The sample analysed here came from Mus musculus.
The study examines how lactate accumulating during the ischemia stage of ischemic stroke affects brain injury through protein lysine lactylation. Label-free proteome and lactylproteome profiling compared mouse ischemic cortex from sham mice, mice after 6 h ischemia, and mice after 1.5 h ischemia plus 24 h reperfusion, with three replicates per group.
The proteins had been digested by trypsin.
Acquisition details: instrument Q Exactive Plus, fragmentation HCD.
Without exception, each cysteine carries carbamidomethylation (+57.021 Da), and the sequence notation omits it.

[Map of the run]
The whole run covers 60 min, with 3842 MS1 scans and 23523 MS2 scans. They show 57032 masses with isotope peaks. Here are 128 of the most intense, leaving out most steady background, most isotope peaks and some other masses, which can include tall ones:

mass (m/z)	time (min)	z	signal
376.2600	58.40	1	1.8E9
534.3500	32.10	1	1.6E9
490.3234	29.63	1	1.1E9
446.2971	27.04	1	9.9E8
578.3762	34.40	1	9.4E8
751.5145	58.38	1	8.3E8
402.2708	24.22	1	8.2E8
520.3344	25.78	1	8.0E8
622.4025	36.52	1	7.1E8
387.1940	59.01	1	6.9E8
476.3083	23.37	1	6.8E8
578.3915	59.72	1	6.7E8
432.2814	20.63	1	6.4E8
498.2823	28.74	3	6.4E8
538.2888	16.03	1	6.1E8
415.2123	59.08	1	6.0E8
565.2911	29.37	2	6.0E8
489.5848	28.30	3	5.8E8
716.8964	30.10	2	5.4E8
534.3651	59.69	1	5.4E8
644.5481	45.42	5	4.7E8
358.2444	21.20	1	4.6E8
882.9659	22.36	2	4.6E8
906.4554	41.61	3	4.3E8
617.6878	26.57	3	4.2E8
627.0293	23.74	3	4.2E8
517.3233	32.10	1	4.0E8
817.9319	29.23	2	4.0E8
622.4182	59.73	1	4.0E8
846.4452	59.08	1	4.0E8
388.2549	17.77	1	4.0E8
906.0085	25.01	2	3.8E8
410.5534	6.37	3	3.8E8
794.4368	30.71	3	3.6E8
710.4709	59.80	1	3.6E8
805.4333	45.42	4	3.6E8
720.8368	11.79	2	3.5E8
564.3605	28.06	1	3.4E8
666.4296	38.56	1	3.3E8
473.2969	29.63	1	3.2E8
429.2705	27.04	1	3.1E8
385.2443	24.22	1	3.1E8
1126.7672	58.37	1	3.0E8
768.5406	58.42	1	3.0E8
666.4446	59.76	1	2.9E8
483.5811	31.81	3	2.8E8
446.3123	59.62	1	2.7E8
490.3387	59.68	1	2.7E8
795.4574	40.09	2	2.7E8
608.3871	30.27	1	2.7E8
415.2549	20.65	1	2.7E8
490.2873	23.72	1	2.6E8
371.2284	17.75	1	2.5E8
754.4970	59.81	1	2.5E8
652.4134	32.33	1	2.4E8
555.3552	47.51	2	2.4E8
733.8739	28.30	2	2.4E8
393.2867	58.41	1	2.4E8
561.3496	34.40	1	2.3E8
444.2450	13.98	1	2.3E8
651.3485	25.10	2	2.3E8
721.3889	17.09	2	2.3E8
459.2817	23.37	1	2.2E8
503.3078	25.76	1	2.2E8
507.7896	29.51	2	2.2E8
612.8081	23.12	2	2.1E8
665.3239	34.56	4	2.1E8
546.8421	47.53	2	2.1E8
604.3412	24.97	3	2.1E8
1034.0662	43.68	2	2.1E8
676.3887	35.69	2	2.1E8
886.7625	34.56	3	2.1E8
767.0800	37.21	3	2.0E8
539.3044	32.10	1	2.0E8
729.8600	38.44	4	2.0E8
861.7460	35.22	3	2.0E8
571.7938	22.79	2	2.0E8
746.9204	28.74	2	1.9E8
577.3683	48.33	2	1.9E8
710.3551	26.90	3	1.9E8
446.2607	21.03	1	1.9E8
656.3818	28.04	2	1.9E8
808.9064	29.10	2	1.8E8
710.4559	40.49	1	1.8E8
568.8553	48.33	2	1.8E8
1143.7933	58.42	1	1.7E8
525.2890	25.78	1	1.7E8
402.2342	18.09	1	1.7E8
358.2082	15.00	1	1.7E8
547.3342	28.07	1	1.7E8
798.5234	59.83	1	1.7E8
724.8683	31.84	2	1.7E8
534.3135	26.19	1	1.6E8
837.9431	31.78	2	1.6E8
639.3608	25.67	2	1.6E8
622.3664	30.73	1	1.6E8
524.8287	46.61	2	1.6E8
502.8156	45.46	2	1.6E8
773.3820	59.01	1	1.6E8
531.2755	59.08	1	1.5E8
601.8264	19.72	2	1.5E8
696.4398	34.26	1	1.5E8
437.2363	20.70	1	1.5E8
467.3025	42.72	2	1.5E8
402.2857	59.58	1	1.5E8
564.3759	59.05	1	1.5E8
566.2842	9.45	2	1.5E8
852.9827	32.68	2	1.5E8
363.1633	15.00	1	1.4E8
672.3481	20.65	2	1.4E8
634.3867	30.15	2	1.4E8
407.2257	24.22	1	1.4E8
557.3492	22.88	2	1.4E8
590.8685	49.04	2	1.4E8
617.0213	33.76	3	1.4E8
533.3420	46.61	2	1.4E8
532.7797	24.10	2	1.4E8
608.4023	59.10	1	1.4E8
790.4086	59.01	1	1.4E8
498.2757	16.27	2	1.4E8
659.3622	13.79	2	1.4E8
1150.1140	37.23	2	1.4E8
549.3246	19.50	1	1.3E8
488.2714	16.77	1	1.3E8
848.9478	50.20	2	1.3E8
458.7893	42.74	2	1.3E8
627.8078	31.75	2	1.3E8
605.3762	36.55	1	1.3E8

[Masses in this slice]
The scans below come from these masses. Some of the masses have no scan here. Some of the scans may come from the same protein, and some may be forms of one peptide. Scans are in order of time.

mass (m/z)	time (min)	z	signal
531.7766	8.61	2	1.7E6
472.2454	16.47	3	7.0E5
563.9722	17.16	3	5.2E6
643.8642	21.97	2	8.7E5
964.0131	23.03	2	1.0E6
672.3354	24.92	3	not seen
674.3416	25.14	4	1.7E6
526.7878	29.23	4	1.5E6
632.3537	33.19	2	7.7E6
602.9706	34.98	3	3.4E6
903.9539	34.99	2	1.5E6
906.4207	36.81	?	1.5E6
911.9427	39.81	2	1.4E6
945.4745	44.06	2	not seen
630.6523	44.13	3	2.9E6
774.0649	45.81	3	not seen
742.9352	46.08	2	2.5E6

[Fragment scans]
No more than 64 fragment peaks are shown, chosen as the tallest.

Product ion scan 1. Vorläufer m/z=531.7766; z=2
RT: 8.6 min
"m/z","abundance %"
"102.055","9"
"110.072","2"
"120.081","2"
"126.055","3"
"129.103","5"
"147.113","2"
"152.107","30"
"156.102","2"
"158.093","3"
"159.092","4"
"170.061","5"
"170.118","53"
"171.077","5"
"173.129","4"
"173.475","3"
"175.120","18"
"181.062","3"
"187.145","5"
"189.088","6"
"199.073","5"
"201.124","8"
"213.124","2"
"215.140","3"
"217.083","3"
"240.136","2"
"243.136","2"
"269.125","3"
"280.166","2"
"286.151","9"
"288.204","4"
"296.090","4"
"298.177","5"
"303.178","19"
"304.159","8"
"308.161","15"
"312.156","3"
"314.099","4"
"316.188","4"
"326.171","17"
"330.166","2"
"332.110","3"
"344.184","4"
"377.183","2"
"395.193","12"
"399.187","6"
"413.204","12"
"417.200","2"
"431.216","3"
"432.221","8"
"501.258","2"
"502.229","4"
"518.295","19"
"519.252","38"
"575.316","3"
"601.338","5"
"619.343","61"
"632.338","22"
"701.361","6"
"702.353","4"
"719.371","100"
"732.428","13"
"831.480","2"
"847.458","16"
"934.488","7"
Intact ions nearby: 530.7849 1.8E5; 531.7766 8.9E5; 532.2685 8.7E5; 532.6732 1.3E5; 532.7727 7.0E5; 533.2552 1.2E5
Interpreted peaks: 102.06 (a1), 158.09 (y1-NH3), 173.13 (SL-CO internal), 175.12 (y1), 189.09 (SE-CO internal), 199.07 (SE-H2O internal), 201.12 (SL internal), 217.08 (SE internal), 286.15 (y2-NH3), 303.18 (y2), 308.16 (y5-NH3++), 312.16 (LSE-H2O internal), 316.19 (a2), 326.17 (b2-H2O), 330.17 (LSE internal), 344.18 (b2), 413.20 (b3-H2O), 417.20 (SLSE internal), 431.22 (b3), 432.22 (y3), 502.23 (y4-NH3), 519.25 (y4), 632.34 (y5), 701.36 (y6-H2O), 702.35 (y6-NH3), 719.37 (y6)
What it could be:
* EK(hib)SLSEQR: highly likely
Protein: CAP-Gly domain-containing linker protein 2 (Clip2, Q9Z0H8)

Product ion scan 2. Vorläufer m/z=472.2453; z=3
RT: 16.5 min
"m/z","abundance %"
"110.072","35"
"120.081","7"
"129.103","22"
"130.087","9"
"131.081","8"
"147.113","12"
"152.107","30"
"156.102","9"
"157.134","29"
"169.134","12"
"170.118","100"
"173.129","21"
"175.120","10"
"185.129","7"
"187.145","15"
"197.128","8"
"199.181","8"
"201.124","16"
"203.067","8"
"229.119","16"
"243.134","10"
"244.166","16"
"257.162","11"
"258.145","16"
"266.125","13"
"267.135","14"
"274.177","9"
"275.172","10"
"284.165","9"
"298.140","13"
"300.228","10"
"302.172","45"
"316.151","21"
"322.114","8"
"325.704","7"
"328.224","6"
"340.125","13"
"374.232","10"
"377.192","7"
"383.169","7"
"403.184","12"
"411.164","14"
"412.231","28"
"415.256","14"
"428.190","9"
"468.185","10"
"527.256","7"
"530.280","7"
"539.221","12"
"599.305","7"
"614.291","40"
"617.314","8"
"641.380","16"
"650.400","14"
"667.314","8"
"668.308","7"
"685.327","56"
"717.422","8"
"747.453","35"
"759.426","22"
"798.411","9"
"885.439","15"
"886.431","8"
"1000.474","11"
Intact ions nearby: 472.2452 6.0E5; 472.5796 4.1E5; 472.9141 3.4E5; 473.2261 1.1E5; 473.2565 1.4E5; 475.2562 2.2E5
Interpreted peaks: 110.07 (Imm-H), 129.10 (y1-H2O), 130.09 (y1-NH3), 147.11 (y1), 257.16 (y2-H2O), 258.15 (y2-NH3), 274.18 (a2), 275.17 (y2), 284.17 (b2-H2O), 298.14 (LDS-H2O internal), 302.17 (b2), 316.15 (LDS internal), 322.11 (SDH-H2O internal), 340.13 (SDH internal), 411.16 (ASDH internal), 412.23 (y3), 415.26 (b3), 468.19 (SDHQ internal), 527.26 (y4), 530.28 (b4), 599.31 (b5-H2O), 614.29 (y5), 617.31 (b5), 667.31 (y6-H2O), 685.33 (y6), 798.41 (y7), 885.44 (y8), 1000.47 (y9)
What it could be:
* SK(hib)LDSLASDHQK: highly likely
Protein: CAP-Gly domain-containing linker protein 2 (Clip2, Q9Z0H8)

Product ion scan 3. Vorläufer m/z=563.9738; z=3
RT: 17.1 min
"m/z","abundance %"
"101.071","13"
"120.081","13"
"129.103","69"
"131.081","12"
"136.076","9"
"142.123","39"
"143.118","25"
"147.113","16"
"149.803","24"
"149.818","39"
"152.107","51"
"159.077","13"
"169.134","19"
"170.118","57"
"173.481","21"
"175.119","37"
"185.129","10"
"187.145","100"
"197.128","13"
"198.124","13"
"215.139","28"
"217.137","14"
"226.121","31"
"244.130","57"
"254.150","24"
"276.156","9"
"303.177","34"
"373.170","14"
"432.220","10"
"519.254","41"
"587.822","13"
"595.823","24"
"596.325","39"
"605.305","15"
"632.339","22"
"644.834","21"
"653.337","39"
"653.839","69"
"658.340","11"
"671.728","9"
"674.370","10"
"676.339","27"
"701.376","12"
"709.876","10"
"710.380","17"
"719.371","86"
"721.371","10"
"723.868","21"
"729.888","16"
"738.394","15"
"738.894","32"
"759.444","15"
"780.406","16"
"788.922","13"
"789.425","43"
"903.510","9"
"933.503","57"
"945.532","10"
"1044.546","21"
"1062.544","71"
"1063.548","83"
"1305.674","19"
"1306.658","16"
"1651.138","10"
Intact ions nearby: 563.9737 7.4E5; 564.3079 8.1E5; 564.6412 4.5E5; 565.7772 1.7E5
Against scan 1, the neutral mass is about 627.36 Da heavier. Shared peaks include that scan's y1, y2, y3, y4, y5 and y6.
Interpreted peaks: 101.07 (Imm-Q), 131.08 (TG-CO internal), 159.08 (TG internal), 175.12 (y1), 187.15 (a2), 197.13 (b2-H2O), 215.14 (b2), 244.13 (DK internal), 254.15 (b3-H2O), 303.18 (y2), 373.17 (DKE internal), 432.22 (y3), 519.25 (y4), 595.82 (y9++), 632.34 (y5), 653.34 (y10++), 701.38 (y11-NH3++), 709.88 (y11++), 710.38 (y11++ isotope), 719.37 (y6), 729.89 (y12-NH3++), 738.39 (y12++), 780.41 (y13-NH3++), 788.92 (y13++), 933.50 (y7), 1044.55 (y8-H2O), 1062.54 (y8), 1063.55 (y8 isotope), 1305.67 (y10)
What it could be:
* LTGLDKEK(hib)SLSEQR: highly likely
Protein: CAP-Gly domain-containing linker protein 2 (Clip2, Q9Z0H8)

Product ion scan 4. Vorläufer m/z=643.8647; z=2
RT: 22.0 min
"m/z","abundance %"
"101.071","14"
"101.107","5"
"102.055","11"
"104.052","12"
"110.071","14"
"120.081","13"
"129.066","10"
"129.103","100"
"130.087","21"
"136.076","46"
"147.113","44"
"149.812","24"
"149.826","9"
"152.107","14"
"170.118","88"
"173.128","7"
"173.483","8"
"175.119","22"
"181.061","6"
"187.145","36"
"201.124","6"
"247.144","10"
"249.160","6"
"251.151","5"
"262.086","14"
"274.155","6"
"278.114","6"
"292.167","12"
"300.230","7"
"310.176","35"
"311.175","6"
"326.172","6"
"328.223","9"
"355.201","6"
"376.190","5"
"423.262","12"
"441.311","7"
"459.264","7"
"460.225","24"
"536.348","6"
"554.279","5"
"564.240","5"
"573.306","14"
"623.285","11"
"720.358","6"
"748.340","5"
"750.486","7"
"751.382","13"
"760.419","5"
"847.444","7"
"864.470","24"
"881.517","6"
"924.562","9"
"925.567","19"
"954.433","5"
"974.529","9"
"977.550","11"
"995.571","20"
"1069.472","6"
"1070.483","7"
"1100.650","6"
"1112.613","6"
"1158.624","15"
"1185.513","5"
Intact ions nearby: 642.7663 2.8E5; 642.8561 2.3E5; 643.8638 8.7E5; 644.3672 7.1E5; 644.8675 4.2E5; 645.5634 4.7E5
Interpreted peaks: 101.11 (a1), 104.05 (Imm-M), 129.10 (y1-H2O), 130.09 (y1-NH3), 136.08 (Imm-Y), 147.11 (y1), 274.16 (b2-H2O), 292.17 (b2), 310.18 (y2), 376.19 (b5++), 423.26 (y3), 441.31 (K(hib)LI internal), 459.26 (MK(hib)L internal), 460.23 (NMK(hib) internal), 536.35 (y4), 573.31 (NMK(hib)L internal), 623.29 (YNMK(hib) internal), 750.49 (y5), 751.38 (b5), 847.44 (b6-NH3), 864.47 (b6), 881.52 (y6), 977.55 (b7), 995.57 (y7), 1158.62 (y8)
What it could be:
* KYNMK(hib)LIYK: highly likely
Protein: mRNA cap guanine-N(7) methyltransferase (Rnmt, Q9D0L8)

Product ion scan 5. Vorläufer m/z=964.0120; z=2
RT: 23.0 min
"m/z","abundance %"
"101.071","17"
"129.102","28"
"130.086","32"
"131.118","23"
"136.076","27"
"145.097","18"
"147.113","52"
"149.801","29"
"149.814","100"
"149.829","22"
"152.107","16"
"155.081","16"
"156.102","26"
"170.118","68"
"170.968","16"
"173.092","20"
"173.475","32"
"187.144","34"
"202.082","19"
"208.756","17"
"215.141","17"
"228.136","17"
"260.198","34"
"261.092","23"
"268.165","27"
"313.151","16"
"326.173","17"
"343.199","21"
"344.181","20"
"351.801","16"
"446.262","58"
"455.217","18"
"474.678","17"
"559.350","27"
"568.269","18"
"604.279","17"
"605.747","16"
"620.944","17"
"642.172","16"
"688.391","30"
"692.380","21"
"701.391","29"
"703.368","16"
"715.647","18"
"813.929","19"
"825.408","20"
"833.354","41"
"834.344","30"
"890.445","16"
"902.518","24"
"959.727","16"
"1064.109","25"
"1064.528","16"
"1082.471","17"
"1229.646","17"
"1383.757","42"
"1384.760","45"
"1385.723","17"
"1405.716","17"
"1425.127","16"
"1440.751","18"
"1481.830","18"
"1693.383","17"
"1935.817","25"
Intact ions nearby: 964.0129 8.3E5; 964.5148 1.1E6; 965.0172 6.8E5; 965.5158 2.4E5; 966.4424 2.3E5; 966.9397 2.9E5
Interpreted peaks: 101.07 (Imm-Q), 129.10 (y1-H2O), 130.09 (y1-NH3), 145.10 (a2), 147.11 (y1), 155.08 (b2-H2O), 173.09 (b2), 260.20 (y2), 268.17 (b3-H2O), 446.26 (y4), 559.35 (y5), 688.39 (y6), 692.38 (y12++), 825.41 (b16-H2O++), 902.52 (y7), 1383.76 (y12), 1384.76 (y12 isotope), 1440.75 (y13)
What it could be:
* ATLNSGPGAQQK(hib)EIGELK: highly likely
Protein: CAP-Gly domain-containing linker protein 2 (Clip2, Q9Z0H8)

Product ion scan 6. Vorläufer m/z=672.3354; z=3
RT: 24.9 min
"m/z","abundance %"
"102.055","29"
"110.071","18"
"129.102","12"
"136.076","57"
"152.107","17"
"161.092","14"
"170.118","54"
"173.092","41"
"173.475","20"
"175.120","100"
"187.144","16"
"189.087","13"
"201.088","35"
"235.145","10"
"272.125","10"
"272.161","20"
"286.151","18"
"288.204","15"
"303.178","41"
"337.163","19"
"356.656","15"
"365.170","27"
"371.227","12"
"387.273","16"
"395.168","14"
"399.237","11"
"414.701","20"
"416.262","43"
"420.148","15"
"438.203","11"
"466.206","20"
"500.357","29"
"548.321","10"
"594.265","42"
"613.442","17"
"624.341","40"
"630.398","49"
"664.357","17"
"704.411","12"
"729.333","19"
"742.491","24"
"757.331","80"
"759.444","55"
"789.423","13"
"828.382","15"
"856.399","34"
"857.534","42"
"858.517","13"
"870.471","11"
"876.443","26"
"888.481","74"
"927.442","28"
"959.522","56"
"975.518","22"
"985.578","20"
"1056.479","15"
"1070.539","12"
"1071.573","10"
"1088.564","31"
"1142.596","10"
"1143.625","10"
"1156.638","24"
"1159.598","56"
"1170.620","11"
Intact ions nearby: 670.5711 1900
Interpreted peaks: 102.06 (Imm-E), 110.07 (Imm-H), 136.08 (Imm-Y), 173.09 (AE-CO internal), 175.12 (y1), 201.09 (AE internal), 272.13 (AEA internal), 286.15 (y2-NH3), 303.18 (y2), 337.16 (b3), 395.17 (QHE internal), 399.24 (y3-NH3), 416.26 (y3), 466.21 (b4), 594.27 (b5), 630.40 (y4), 729.33 (a6), 757.33 (b6), 759.44 (y5), 856.40 (b7), 870.47 (y6-H2O), 888.48 (y6), 927.44 (b8), 959.52 (y7), 1056.48 (b9), 1088.56 (y8), 1159.60 (y9)
What it could be:
* AQHEQYVAEAEEK(hib)LQR: highly likely
Protein: CAP-Gly domain-containing linker protein 2 (Clip2, Q9Z0H8)

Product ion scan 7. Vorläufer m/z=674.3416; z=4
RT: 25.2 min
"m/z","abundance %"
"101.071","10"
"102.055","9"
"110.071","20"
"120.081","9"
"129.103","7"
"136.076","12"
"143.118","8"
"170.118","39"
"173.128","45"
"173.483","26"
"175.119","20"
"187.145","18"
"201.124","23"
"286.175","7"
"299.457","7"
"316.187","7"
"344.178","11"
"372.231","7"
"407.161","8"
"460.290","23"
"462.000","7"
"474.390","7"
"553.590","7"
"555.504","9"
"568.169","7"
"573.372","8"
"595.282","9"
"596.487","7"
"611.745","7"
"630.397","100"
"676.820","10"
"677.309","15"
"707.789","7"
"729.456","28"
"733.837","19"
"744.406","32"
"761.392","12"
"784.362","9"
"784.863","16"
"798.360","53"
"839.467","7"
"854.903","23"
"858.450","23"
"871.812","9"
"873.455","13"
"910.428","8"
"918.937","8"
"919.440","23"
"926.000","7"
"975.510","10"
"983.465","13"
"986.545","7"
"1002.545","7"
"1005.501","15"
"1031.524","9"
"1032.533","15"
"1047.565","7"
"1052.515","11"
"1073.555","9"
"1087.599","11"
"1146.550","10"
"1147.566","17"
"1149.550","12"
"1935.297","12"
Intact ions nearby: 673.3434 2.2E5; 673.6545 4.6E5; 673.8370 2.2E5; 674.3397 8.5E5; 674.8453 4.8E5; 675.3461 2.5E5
Interpreted peaks: 101.07 (Imm-Q), 102.06 (Imm-E), 110.07 (Imm-H), 136.08 (Imm-Y), 175.12 (y1), 286.18 (AK(hib) internal), 344.18 (a3), 372.23 (y2-NH3), 460.29 (y3), 573.37 (y4), 595.28 (b12++), 630.40 (y5), 676.82 (b13++), 729.46 (y6), 733.84 (b14++), 744.41 (y12-H2O++), 798.36 (b15++), 854.90 (b16++), 910.43 (b9), 918.94 (b17++), 983.47 (b18++), 986.55 (y8), 1052.52 (b11)
What it could be:
* LEEGHSSAVAAHYNELQEVGLAK(hib)R: highly likely
Protein: mRNA cap guanine-N(7) methyltransferase (Rnmt, Q9D0L8)

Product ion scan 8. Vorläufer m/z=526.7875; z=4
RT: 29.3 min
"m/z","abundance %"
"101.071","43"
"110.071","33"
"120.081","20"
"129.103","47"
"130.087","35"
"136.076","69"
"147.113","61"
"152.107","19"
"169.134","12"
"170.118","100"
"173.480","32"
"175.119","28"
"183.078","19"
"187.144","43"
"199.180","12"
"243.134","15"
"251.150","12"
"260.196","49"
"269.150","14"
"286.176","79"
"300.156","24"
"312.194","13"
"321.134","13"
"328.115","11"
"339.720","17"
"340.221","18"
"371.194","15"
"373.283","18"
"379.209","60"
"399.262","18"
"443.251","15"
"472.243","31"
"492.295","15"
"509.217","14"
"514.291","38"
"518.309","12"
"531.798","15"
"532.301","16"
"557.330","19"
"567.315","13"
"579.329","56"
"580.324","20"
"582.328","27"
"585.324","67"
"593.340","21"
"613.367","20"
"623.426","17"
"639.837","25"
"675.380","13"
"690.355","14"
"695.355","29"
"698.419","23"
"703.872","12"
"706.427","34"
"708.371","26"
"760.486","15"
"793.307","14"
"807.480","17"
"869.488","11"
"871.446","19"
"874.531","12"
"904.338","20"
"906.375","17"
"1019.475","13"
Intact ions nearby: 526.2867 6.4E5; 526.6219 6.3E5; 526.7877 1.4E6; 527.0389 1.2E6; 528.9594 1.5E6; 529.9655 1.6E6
Interpreted peaks: 101.07 (Imm-Q), 110.07 (Imm-H), 129.10 (y1-H2O), 130.09 (y1-NH3), 147.11 (y1), 187.14 (y3++), 260.20 (y2), 269.15 (b2-NH3), 286.18 (b2), 300.16 (LDA internal), 373.28 (y3), 399.26 (b3), 443.25 (K(hib)LD internal), 514.29 (b4), 531.80 (y9++), 532.30 (y9++ isotope), 557.33 (a5), 567.32 (b5-H2O), 582.33 (y10++), 585.32 (b5), 623.43 (y5), 639.84 (y11++), 695.36 (y12-NH3++), 698.42 (b6), 703.87 (y12++), 760.49 (y6), 874.53 (y7)
What it could be:
* AK(hib)LDALQDTGMNHHLLLK: highly likely
Protein: Nucleobindin-2 (Nucb2, P81117)

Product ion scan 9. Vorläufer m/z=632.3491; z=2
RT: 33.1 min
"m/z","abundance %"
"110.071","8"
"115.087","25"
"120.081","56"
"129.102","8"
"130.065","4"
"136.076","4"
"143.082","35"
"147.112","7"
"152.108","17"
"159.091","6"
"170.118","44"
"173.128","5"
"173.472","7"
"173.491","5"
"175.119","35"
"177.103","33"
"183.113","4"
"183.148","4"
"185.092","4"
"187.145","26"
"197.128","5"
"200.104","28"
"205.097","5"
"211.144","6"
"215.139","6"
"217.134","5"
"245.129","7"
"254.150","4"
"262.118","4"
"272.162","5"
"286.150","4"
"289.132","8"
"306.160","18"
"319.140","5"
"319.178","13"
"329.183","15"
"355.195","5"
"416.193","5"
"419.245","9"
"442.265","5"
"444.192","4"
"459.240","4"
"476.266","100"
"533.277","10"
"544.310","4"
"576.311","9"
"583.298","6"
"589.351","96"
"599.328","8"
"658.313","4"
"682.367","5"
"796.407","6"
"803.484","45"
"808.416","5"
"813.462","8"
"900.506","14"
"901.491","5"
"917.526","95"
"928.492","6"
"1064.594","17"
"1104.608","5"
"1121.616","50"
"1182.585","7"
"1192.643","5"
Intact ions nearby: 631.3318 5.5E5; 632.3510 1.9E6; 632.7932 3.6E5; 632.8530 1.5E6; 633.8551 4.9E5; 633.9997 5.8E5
Interpreted peaks: 115.09 (a2), 120.08 (Imm-F), 143.08 (b2), 175.12 (y1), 177.10 (GF-CO internal), 200.10 (b3), 205.10 (GF internal), 262.12 (FN internal), 289.13 (y2-NH3), 306.16 (y2), 319.14 (GFN internal), 329.18 (NK(hib) internal), 419.25 (y3), 442.27 (NK(hib)L internal), 444.19 (b5-NH3), 459.24 (y4-NH3), 476.27 (y4), 533.28 (GFNK(hib) internal), 589.35 (y5), 803.48 (y6), 900.51 (y7-NH3), 917.53 (y7), 1064.59 (y8), 1121.62 (y9)
What it could be:
* AAGFNK(hib)LGLMR: highly likely
Protein: Cytochrome b-c1 complex subunit 7 (Uqcrb, Q9D855)

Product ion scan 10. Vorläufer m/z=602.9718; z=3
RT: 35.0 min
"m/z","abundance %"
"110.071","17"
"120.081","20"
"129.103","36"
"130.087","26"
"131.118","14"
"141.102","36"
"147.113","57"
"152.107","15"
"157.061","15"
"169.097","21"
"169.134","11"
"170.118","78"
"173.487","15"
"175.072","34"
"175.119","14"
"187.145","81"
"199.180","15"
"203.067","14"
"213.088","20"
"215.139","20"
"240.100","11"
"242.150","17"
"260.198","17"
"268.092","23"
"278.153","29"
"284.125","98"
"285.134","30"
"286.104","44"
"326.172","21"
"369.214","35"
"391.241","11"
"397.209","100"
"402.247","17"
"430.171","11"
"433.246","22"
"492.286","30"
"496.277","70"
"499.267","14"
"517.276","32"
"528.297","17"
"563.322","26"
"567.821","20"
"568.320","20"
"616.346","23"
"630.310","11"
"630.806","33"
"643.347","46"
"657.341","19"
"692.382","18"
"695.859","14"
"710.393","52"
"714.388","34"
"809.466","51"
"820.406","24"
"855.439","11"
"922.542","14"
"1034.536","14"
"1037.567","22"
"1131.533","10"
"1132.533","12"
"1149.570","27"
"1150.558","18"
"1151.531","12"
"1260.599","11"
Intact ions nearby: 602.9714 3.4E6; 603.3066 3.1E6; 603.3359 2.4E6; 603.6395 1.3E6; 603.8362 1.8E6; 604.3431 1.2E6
Interpreted peaks: 110.07 (Imm-H), 129.10 (y1-H2O), 130.09 (y1-NH3), 147.11 (y1), 175.07 (a2), 203.07 (b2), 260.20 (y2), 286.10 (b3-H2O), 391.24 (y3), 430.17 (YEH internal), 528.30 (y4), 630.31 (y9-H2O++), 630.81 (y9-NH3++), 657.34 (y5), 695.86 (y10++), 820.41 (y6), 1034.54 (y7), 1149.57 (y8), 1150.56 (b9), 1260.60 (y9-NH3)
What it could be:
* DSTLLQDK(hib)YEHMLK: highly likely
Protein: CAP-Gly domain-containing linker protein 2 (Clip2, Q9Z0H8)

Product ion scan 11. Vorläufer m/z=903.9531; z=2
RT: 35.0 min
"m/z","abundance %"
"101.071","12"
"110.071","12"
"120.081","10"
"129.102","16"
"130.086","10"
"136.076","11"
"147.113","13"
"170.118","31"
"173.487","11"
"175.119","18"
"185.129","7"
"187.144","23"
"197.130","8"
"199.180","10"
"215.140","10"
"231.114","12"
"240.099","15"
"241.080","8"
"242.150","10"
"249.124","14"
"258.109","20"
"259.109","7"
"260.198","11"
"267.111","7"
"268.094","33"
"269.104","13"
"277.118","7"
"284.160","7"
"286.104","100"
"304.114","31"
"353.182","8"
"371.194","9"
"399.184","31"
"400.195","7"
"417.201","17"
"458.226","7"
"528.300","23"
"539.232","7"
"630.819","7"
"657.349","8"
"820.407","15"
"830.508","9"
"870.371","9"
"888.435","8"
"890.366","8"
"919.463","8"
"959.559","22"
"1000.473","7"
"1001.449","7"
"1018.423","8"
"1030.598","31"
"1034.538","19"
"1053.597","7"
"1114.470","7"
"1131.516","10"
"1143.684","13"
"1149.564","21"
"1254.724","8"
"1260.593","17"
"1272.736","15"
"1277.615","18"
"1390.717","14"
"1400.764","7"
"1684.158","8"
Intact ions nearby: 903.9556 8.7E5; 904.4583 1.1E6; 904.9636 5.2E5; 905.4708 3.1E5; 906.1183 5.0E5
The same neutral mass as scan 10, in a different charge state and at about the same time. Shared peaks include that scan's y1, y2, y4, y5, y6, y7 and y8.
Interpreted peaks: 101.07 (Imm-Q), 110.07 (Imm-H), 129.10 (y1-H2O), 130.09 (y1-NH3), 136.08 (Imm-Y), 147.11 (y1), 187.14 (TL-CO internal), 197.13 (TL-H2O internal), 215.14 (TL internal), 242.15 (LQ internal), 260.20 (y2), 267.11 (EH internal), 286.10 (b3-H2O), 304.11 (b3), 399.18 (b4-H2O), 417.20 (b4), 458.23 (QDK(hib) internal), 528.30 (y4), 657.35 (y5), 820.41 (y6), 1034.54 (y7), 1149.56 (y8), 1260.59 (y9-NH3), 1277.62 (y9), 1390.72 (y10)
What it could be:
* DSTLLQDK(hib)YEHMLK: highly likely
Protein: CAP-Gly domain-containing linker protein 2 (Clip2, Q9Z0H8)

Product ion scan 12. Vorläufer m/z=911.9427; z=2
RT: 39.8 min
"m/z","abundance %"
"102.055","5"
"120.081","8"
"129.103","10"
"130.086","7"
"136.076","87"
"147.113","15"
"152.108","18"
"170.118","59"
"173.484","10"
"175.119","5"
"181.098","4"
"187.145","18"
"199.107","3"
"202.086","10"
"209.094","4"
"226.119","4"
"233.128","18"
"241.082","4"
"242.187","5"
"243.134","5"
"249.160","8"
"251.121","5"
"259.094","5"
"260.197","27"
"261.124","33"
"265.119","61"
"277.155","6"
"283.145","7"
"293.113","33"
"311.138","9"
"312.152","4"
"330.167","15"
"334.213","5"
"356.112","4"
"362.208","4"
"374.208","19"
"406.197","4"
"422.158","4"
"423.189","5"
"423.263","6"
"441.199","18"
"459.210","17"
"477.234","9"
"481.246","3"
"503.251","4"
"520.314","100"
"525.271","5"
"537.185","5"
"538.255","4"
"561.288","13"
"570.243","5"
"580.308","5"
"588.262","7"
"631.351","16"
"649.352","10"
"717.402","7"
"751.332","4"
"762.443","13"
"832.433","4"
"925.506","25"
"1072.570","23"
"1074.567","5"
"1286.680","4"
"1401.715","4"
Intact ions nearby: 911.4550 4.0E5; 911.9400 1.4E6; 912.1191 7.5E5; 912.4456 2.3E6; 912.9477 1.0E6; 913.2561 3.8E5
Interpreted peaks: 102.06 (Imm-E), 120.08 (Imm-F), 129.10 (y1-H2O), 130.09 (y1-NH3), 136.08 (Imm-Y), 147.11 (y1), 233.13 (PY-CO internal), 241.08 (EE-H2O internal), 242.19 (y2-H2O), 243.13 (LE internal), 249.16 (YL-CO internal), 259.09 (EE internal), 260.20 (y2), 261.12 (PY internal), 265.12 (a2), 277.16 (YL internal), 283.15 (FY-CO internal), 293.11 (b2), 311.14 (FY internal), 330.17 (DK(hib) internal), 334.21 (K(hib)F-CO internal), 362.21 (K(hib)F internal), 374.21 (PYL internal), 406.20 (YLE internal), 422.16 (b3), 423.26 (y3), 441.20 (EDK(hib)-H2O internal), 459.21 (EDK(hib) internal), 477.23 (DK(hib)F internal), 503.25 (YLEP internal), 520.31 (y4), 525.27 (K(hib)FY internal), 537.19 (b4), 631.35 (y5-H2O), 649.35 (y5), 762.44 (y6), 925.51 (y7), 1072.57 (y8), 1401.72 (y10)
What it could be:
* YEEDK(hib)FYLEPYLK: highly likely
Protein: Cytochrome b-c1 complex subunit 7 (Uqcrb, Q9D855)

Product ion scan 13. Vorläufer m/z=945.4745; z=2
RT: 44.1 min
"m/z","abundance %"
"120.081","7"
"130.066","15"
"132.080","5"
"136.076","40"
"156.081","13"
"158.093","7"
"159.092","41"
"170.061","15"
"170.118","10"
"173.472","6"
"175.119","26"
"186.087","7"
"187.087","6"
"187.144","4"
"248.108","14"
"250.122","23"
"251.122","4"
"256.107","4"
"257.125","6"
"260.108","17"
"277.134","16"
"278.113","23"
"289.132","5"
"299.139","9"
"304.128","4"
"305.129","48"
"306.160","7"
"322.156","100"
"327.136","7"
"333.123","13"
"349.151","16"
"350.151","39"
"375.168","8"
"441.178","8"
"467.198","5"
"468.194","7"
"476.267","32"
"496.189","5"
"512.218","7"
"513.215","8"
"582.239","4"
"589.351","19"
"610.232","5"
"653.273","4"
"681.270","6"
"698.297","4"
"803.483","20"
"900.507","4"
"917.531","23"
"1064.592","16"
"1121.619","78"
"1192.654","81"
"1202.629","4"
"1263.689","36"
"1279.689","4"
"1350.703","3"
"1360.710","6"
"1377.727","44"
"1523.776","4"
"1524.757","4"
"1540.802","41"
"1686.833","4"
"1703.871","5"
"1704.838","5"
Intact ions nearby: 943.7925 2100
Compared with scan 9, this peptide measures about 626.25 Da heavier. Recurring here: scan 9's y1, y2, y4, y5, y6, y7, y8 and y9.
Interpreted peaks: 120.08 (Imm-F), 136.08 (Imm-Y), 158.09 (y1-NH3), 159.09 (Imm-W), 175.12 (y1), 186.09 (NA internal), 257.13 (NAA internal), 278.11 (YN internal), 289.13 (y2-NH3), 299.14 (YY-CO internal), 306.16 (y2), 322.16 (a2), 327.14 (YY internal), 349.15 (YNA internal), 350.15 (b2), 441.18 (YYN internal), 476.27 (y4), 512.22 (YYNA internal), 513.22 (b3), 589.35 (y5), 610.23 (b4-NH3), 681.27 (b5-NH3), 698.30 (b5), 803.48 (y6), 900.51 (y7-NH3), 917.53 (y7), 1064.59 (y8), 1121.62 (y9), 1192.65 (y10), 1263.69 (y11), 1360.71 (y12-NH3), 1377.73 (y12), 1523.78 (y13-NH3), 1540.80 (y13), 1686.83 (y14-NH3), 1703.87 (y14)
What it could be:
* WYYNAAGFNK(hib)LGLMR: highly likely
Protein: Cytochrome b-c1 complex subunit 7 (Uqcrb, Q9D855)

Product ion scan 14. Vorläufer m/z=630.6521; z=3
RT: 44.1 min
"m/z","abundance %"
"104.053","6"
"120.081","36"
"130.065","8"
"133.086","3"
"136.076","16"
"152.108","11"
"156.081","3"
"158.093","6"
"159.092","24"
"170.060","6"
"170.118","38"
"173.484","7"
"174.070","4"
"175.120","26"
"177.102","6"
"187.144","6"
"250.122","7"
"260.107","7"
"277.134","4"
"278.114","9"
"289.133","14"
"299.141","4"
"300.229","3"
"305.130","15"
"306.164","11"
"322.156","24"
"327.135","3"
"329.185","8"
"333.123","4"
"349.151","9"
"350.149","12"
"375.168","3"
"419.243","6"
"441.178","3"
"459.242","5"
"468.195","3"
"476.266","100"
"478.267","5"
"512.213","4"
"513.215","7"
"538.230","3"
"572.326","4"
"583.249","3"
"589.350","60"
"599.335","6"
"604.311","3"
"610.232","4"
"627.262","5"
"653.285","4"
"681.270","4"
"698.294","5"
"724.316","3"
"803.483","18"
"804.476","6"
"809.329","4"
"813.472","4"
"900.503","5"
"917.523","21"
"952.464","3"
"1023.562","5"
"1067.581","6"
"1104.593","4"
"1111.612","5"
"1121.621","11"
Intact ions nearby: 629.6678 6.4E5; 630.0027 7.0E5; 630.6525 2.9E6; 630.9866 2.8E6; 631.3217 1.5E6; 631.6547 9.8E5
The same neutral mass as scan 13, in a different charge state and at about the same time. Recurring here: scan 13's b5, y1, y2, y4, y5, y6, y7 and y9.
Interpreted peaks: 104.05 (Imm-M), 120.08 (Imm-F), 136.08 (Imm-Y), 158.09 (y1-NH3), 159.09 (Imm-W), 175.12 (y1), 278.11 (YN internal), 289.13 (y2-NH3), 299.14 (YY-CO internal), 306.16 (y2), 322.16 (a2), 327.14 (YY internal), 329.19 (NK(hib) internal), 349.15 (YNA internal), 350.15 (b2), 419.24 (y3), 441.18 (YYN internal), 459.24 (y4-NH3), 476.27 (y4), 512.21 (YYNA internal), 513.22 (b3), 572.33 (y5-NH3), 589.35 (y5), 610.23 (b4-NH3), 627.26 (b4), 681.27 (b5-NH3), 698.29 (b5), 803.48 (y6), 809.33 (b7-NH3), 900.50 (y7-NH3), 917.52 (y7), 1104.59 (y9-NH3), 1121.62 (y9)
What it could be:
* WYYNAAGFNK(hib)LGLMR: highly likely
Protein: Cytochrome b-c1 complex subunit 7 (Uqcrb, Q9D855)

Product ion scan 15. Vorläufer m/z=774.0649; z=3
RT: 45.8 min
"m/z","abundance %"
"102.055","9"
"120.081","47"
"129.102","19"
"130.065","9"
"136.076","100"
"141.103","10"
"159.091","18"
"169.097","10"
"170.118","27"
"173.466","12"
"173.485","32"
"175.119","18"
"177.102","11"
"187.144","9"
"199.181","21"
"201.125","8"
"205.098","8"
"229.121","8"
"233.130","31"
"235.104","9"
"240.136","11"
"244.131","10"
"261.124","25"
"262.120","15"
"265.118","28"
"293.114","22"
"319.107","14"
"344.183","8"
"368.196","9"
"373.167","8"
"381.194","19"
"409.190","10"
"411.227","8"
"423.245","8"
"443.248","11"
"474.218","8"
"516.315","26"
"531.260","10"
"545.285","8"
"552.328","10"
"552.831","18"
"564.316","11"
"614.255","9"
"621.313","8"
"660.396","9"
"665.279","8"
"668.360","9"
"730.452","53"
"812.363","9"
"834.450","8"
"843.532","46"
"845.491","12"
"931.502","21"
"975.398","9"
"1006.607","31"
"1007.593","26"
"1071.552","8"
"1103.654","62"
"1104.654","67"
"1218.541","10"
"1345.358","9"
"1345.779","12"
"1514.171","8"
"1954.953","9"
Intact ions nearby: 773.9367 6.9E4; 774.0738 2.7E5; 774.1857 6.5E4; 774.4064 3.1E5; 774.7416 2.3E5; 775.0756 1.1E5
Interpreted peaks: 102.06 (Imm-E), 120.08 (Imm-F), 136.08 (Imm-Y), 175.12 (y1), 201.13 (EV-CO internal), 229.12 (EV internal), 233.13 (PY-CO internal), 244.13 (DK internal), 261.12 (PY internal), 265.12 (a2), 293.11 (b2), 344.18 (K(hib)E internal), 443.25 (K(hib)EV internal), 516.32 (y4), 552.33 (y8++), 665.28 (b5), 730.45 (y5), 843.53 (y6), 1006.61 (y7), 1103.65 (y8), 1104.65 (y8 isotope), 1345.78 (y10)
What it could be:
* YEEDKFYLEPYLK(hib)EVIR: highly likely
Protein: Cytochrome b-c1 complex subunit 7 (Uqcrb, Q9D855)

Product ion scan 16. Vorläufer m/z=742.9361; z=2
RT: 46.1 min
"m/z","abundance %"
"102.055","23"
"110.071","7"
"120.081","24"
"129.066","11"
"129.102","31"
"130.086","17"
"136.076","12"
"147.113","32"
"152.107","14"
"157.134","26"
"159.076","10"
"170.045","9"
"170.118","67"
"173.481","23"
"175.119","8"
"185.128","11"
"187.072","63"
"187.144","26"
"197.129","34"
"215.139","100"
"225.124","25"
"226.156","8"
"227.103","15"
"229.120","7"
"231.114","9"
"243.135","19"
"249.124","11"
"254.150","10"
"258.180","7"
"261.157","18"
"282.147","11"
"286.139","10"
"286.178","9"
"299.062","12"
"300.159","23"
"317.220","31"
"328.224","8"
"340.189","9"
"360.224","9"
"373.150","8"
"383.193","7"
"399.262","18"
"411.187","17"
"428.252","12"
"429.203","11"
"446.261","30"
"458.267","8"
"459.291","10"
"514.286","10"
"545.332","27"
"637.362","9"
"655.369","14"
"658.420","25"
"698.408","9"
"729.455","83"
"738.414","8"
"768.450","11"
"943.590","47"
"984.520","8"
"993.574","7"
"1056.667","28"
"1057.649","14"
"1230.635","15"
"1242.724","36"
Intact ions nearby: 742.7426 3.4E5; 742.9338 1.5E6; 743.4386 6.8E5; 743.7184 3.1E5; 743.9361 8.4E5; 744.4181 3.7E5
Interpreted peaks: 102.06 (a1), 129.10 (y1-H2O), 130.09 (y1-NH3), 147.11 (y1), 157.13 (AL-CO internal), 159.08 (GE-CO internal), 185.13 (AL internal), 187.07 (GE internal), 215.14 (a2), 225.12 (b2-H2O), 229.12 (VE internal), 243.14 (b2), 258.18 (K(hib)A-CO internal), 282.15 (b3-H2O), 286.14 (VEG internal), 286.18 (K(hib)A internal), 300.16 (b3), 317.22 (y3), 328.22 (LK(hib) internal), 399.26 (LK(hib)A internal), 411.19 (b4-H2O), 428.25 (y4-H2O), 429.20 (b4), 446.26 (y4), 514.29 (GELK(hib) internal), 545.33 (y5), 658.42 (y6), 729.46 (y7), 738.41 (b6-H2O), 943.59 (y8), 1056.67 (y9), 1242.72 (y11)
What it could be:
* EIGELK(hib)ALVEGIK: highly likely
Protein: CAP-Gly domain-containing linker protein 2 (Clip2, Q9Z0H8)

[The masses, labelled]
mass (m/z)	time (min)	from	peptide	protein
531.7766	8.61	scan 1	EK(hib)SLSEQR	Clip2
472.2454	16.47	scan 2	SK(hib)LDSLASDHQK	Clip2
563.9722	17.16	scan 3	LTGLDKEK(hib)SLSEQR	Clip2
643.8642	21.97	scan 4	KYNMK(hib)LIYK	Rnmt
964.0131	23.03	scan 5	ATLNSGPGAQQK(hib)EIGELK	Clip2
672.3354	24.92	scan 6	AQHEQYVAEAEEK(hib)LQR	Clip2
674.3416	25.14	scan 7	LEEGHSSAVAAHYNELQEVGLAK(hib)R	Rnmt
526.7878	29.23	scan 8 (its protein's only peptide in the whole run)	AK(hib)LDALQDTGMNHHLLLK	Nucb2 (rests on one peptide)
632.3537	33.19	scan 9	AAGFNK(hib)LGLMR	Uqcrb
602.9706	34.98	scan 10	DSTLLQDK(hib)YEHMLK	Clip2
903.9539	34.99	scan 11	DSTLLQDK(hib)YEHMLK	Clip2
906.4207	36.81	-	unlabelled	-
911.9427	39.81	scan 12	YEEDK(hib)FYLEPYLK	Uqcrb
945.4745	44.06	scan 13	WYYNAAGFNK(hib)LGLMR	Uqcrb
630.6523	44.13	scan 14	WYYNAAGFNK(hib)LGLMR	Uqcrb
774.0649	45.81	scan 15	YEEDKFYLEPYLK(hib)EVIR	Uqcrb
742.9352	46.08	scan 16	EIGELK(hib)ALVEGIK	Clip2

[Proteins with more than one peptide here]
- Scans 1, 2, 3, 5, 6, 10, 11 and 16: 7 peptides of CAP-Gly domain-containing linker protein 2 (Clip2, Q9Z0H8). These scans cover residues 402-417, 560-573, 616-627, 634-658 and 958-971 of its 1047 residues.
- Scans 4 and 7: 2 peptides of mRNA cap guanine-N(7) methyltransferase (Rnmt, Q9D0L8). These scans cover residues 130-153 and 373-381 of its 465 residues.
- Scans 9, 12, 13, 14 and 15: 4 peptides of Cytochrome b-c1 complex subunit 7 (Uqcrb, Q9D855). These scans cover residues 20-34 and 84-100 of its 111 residues.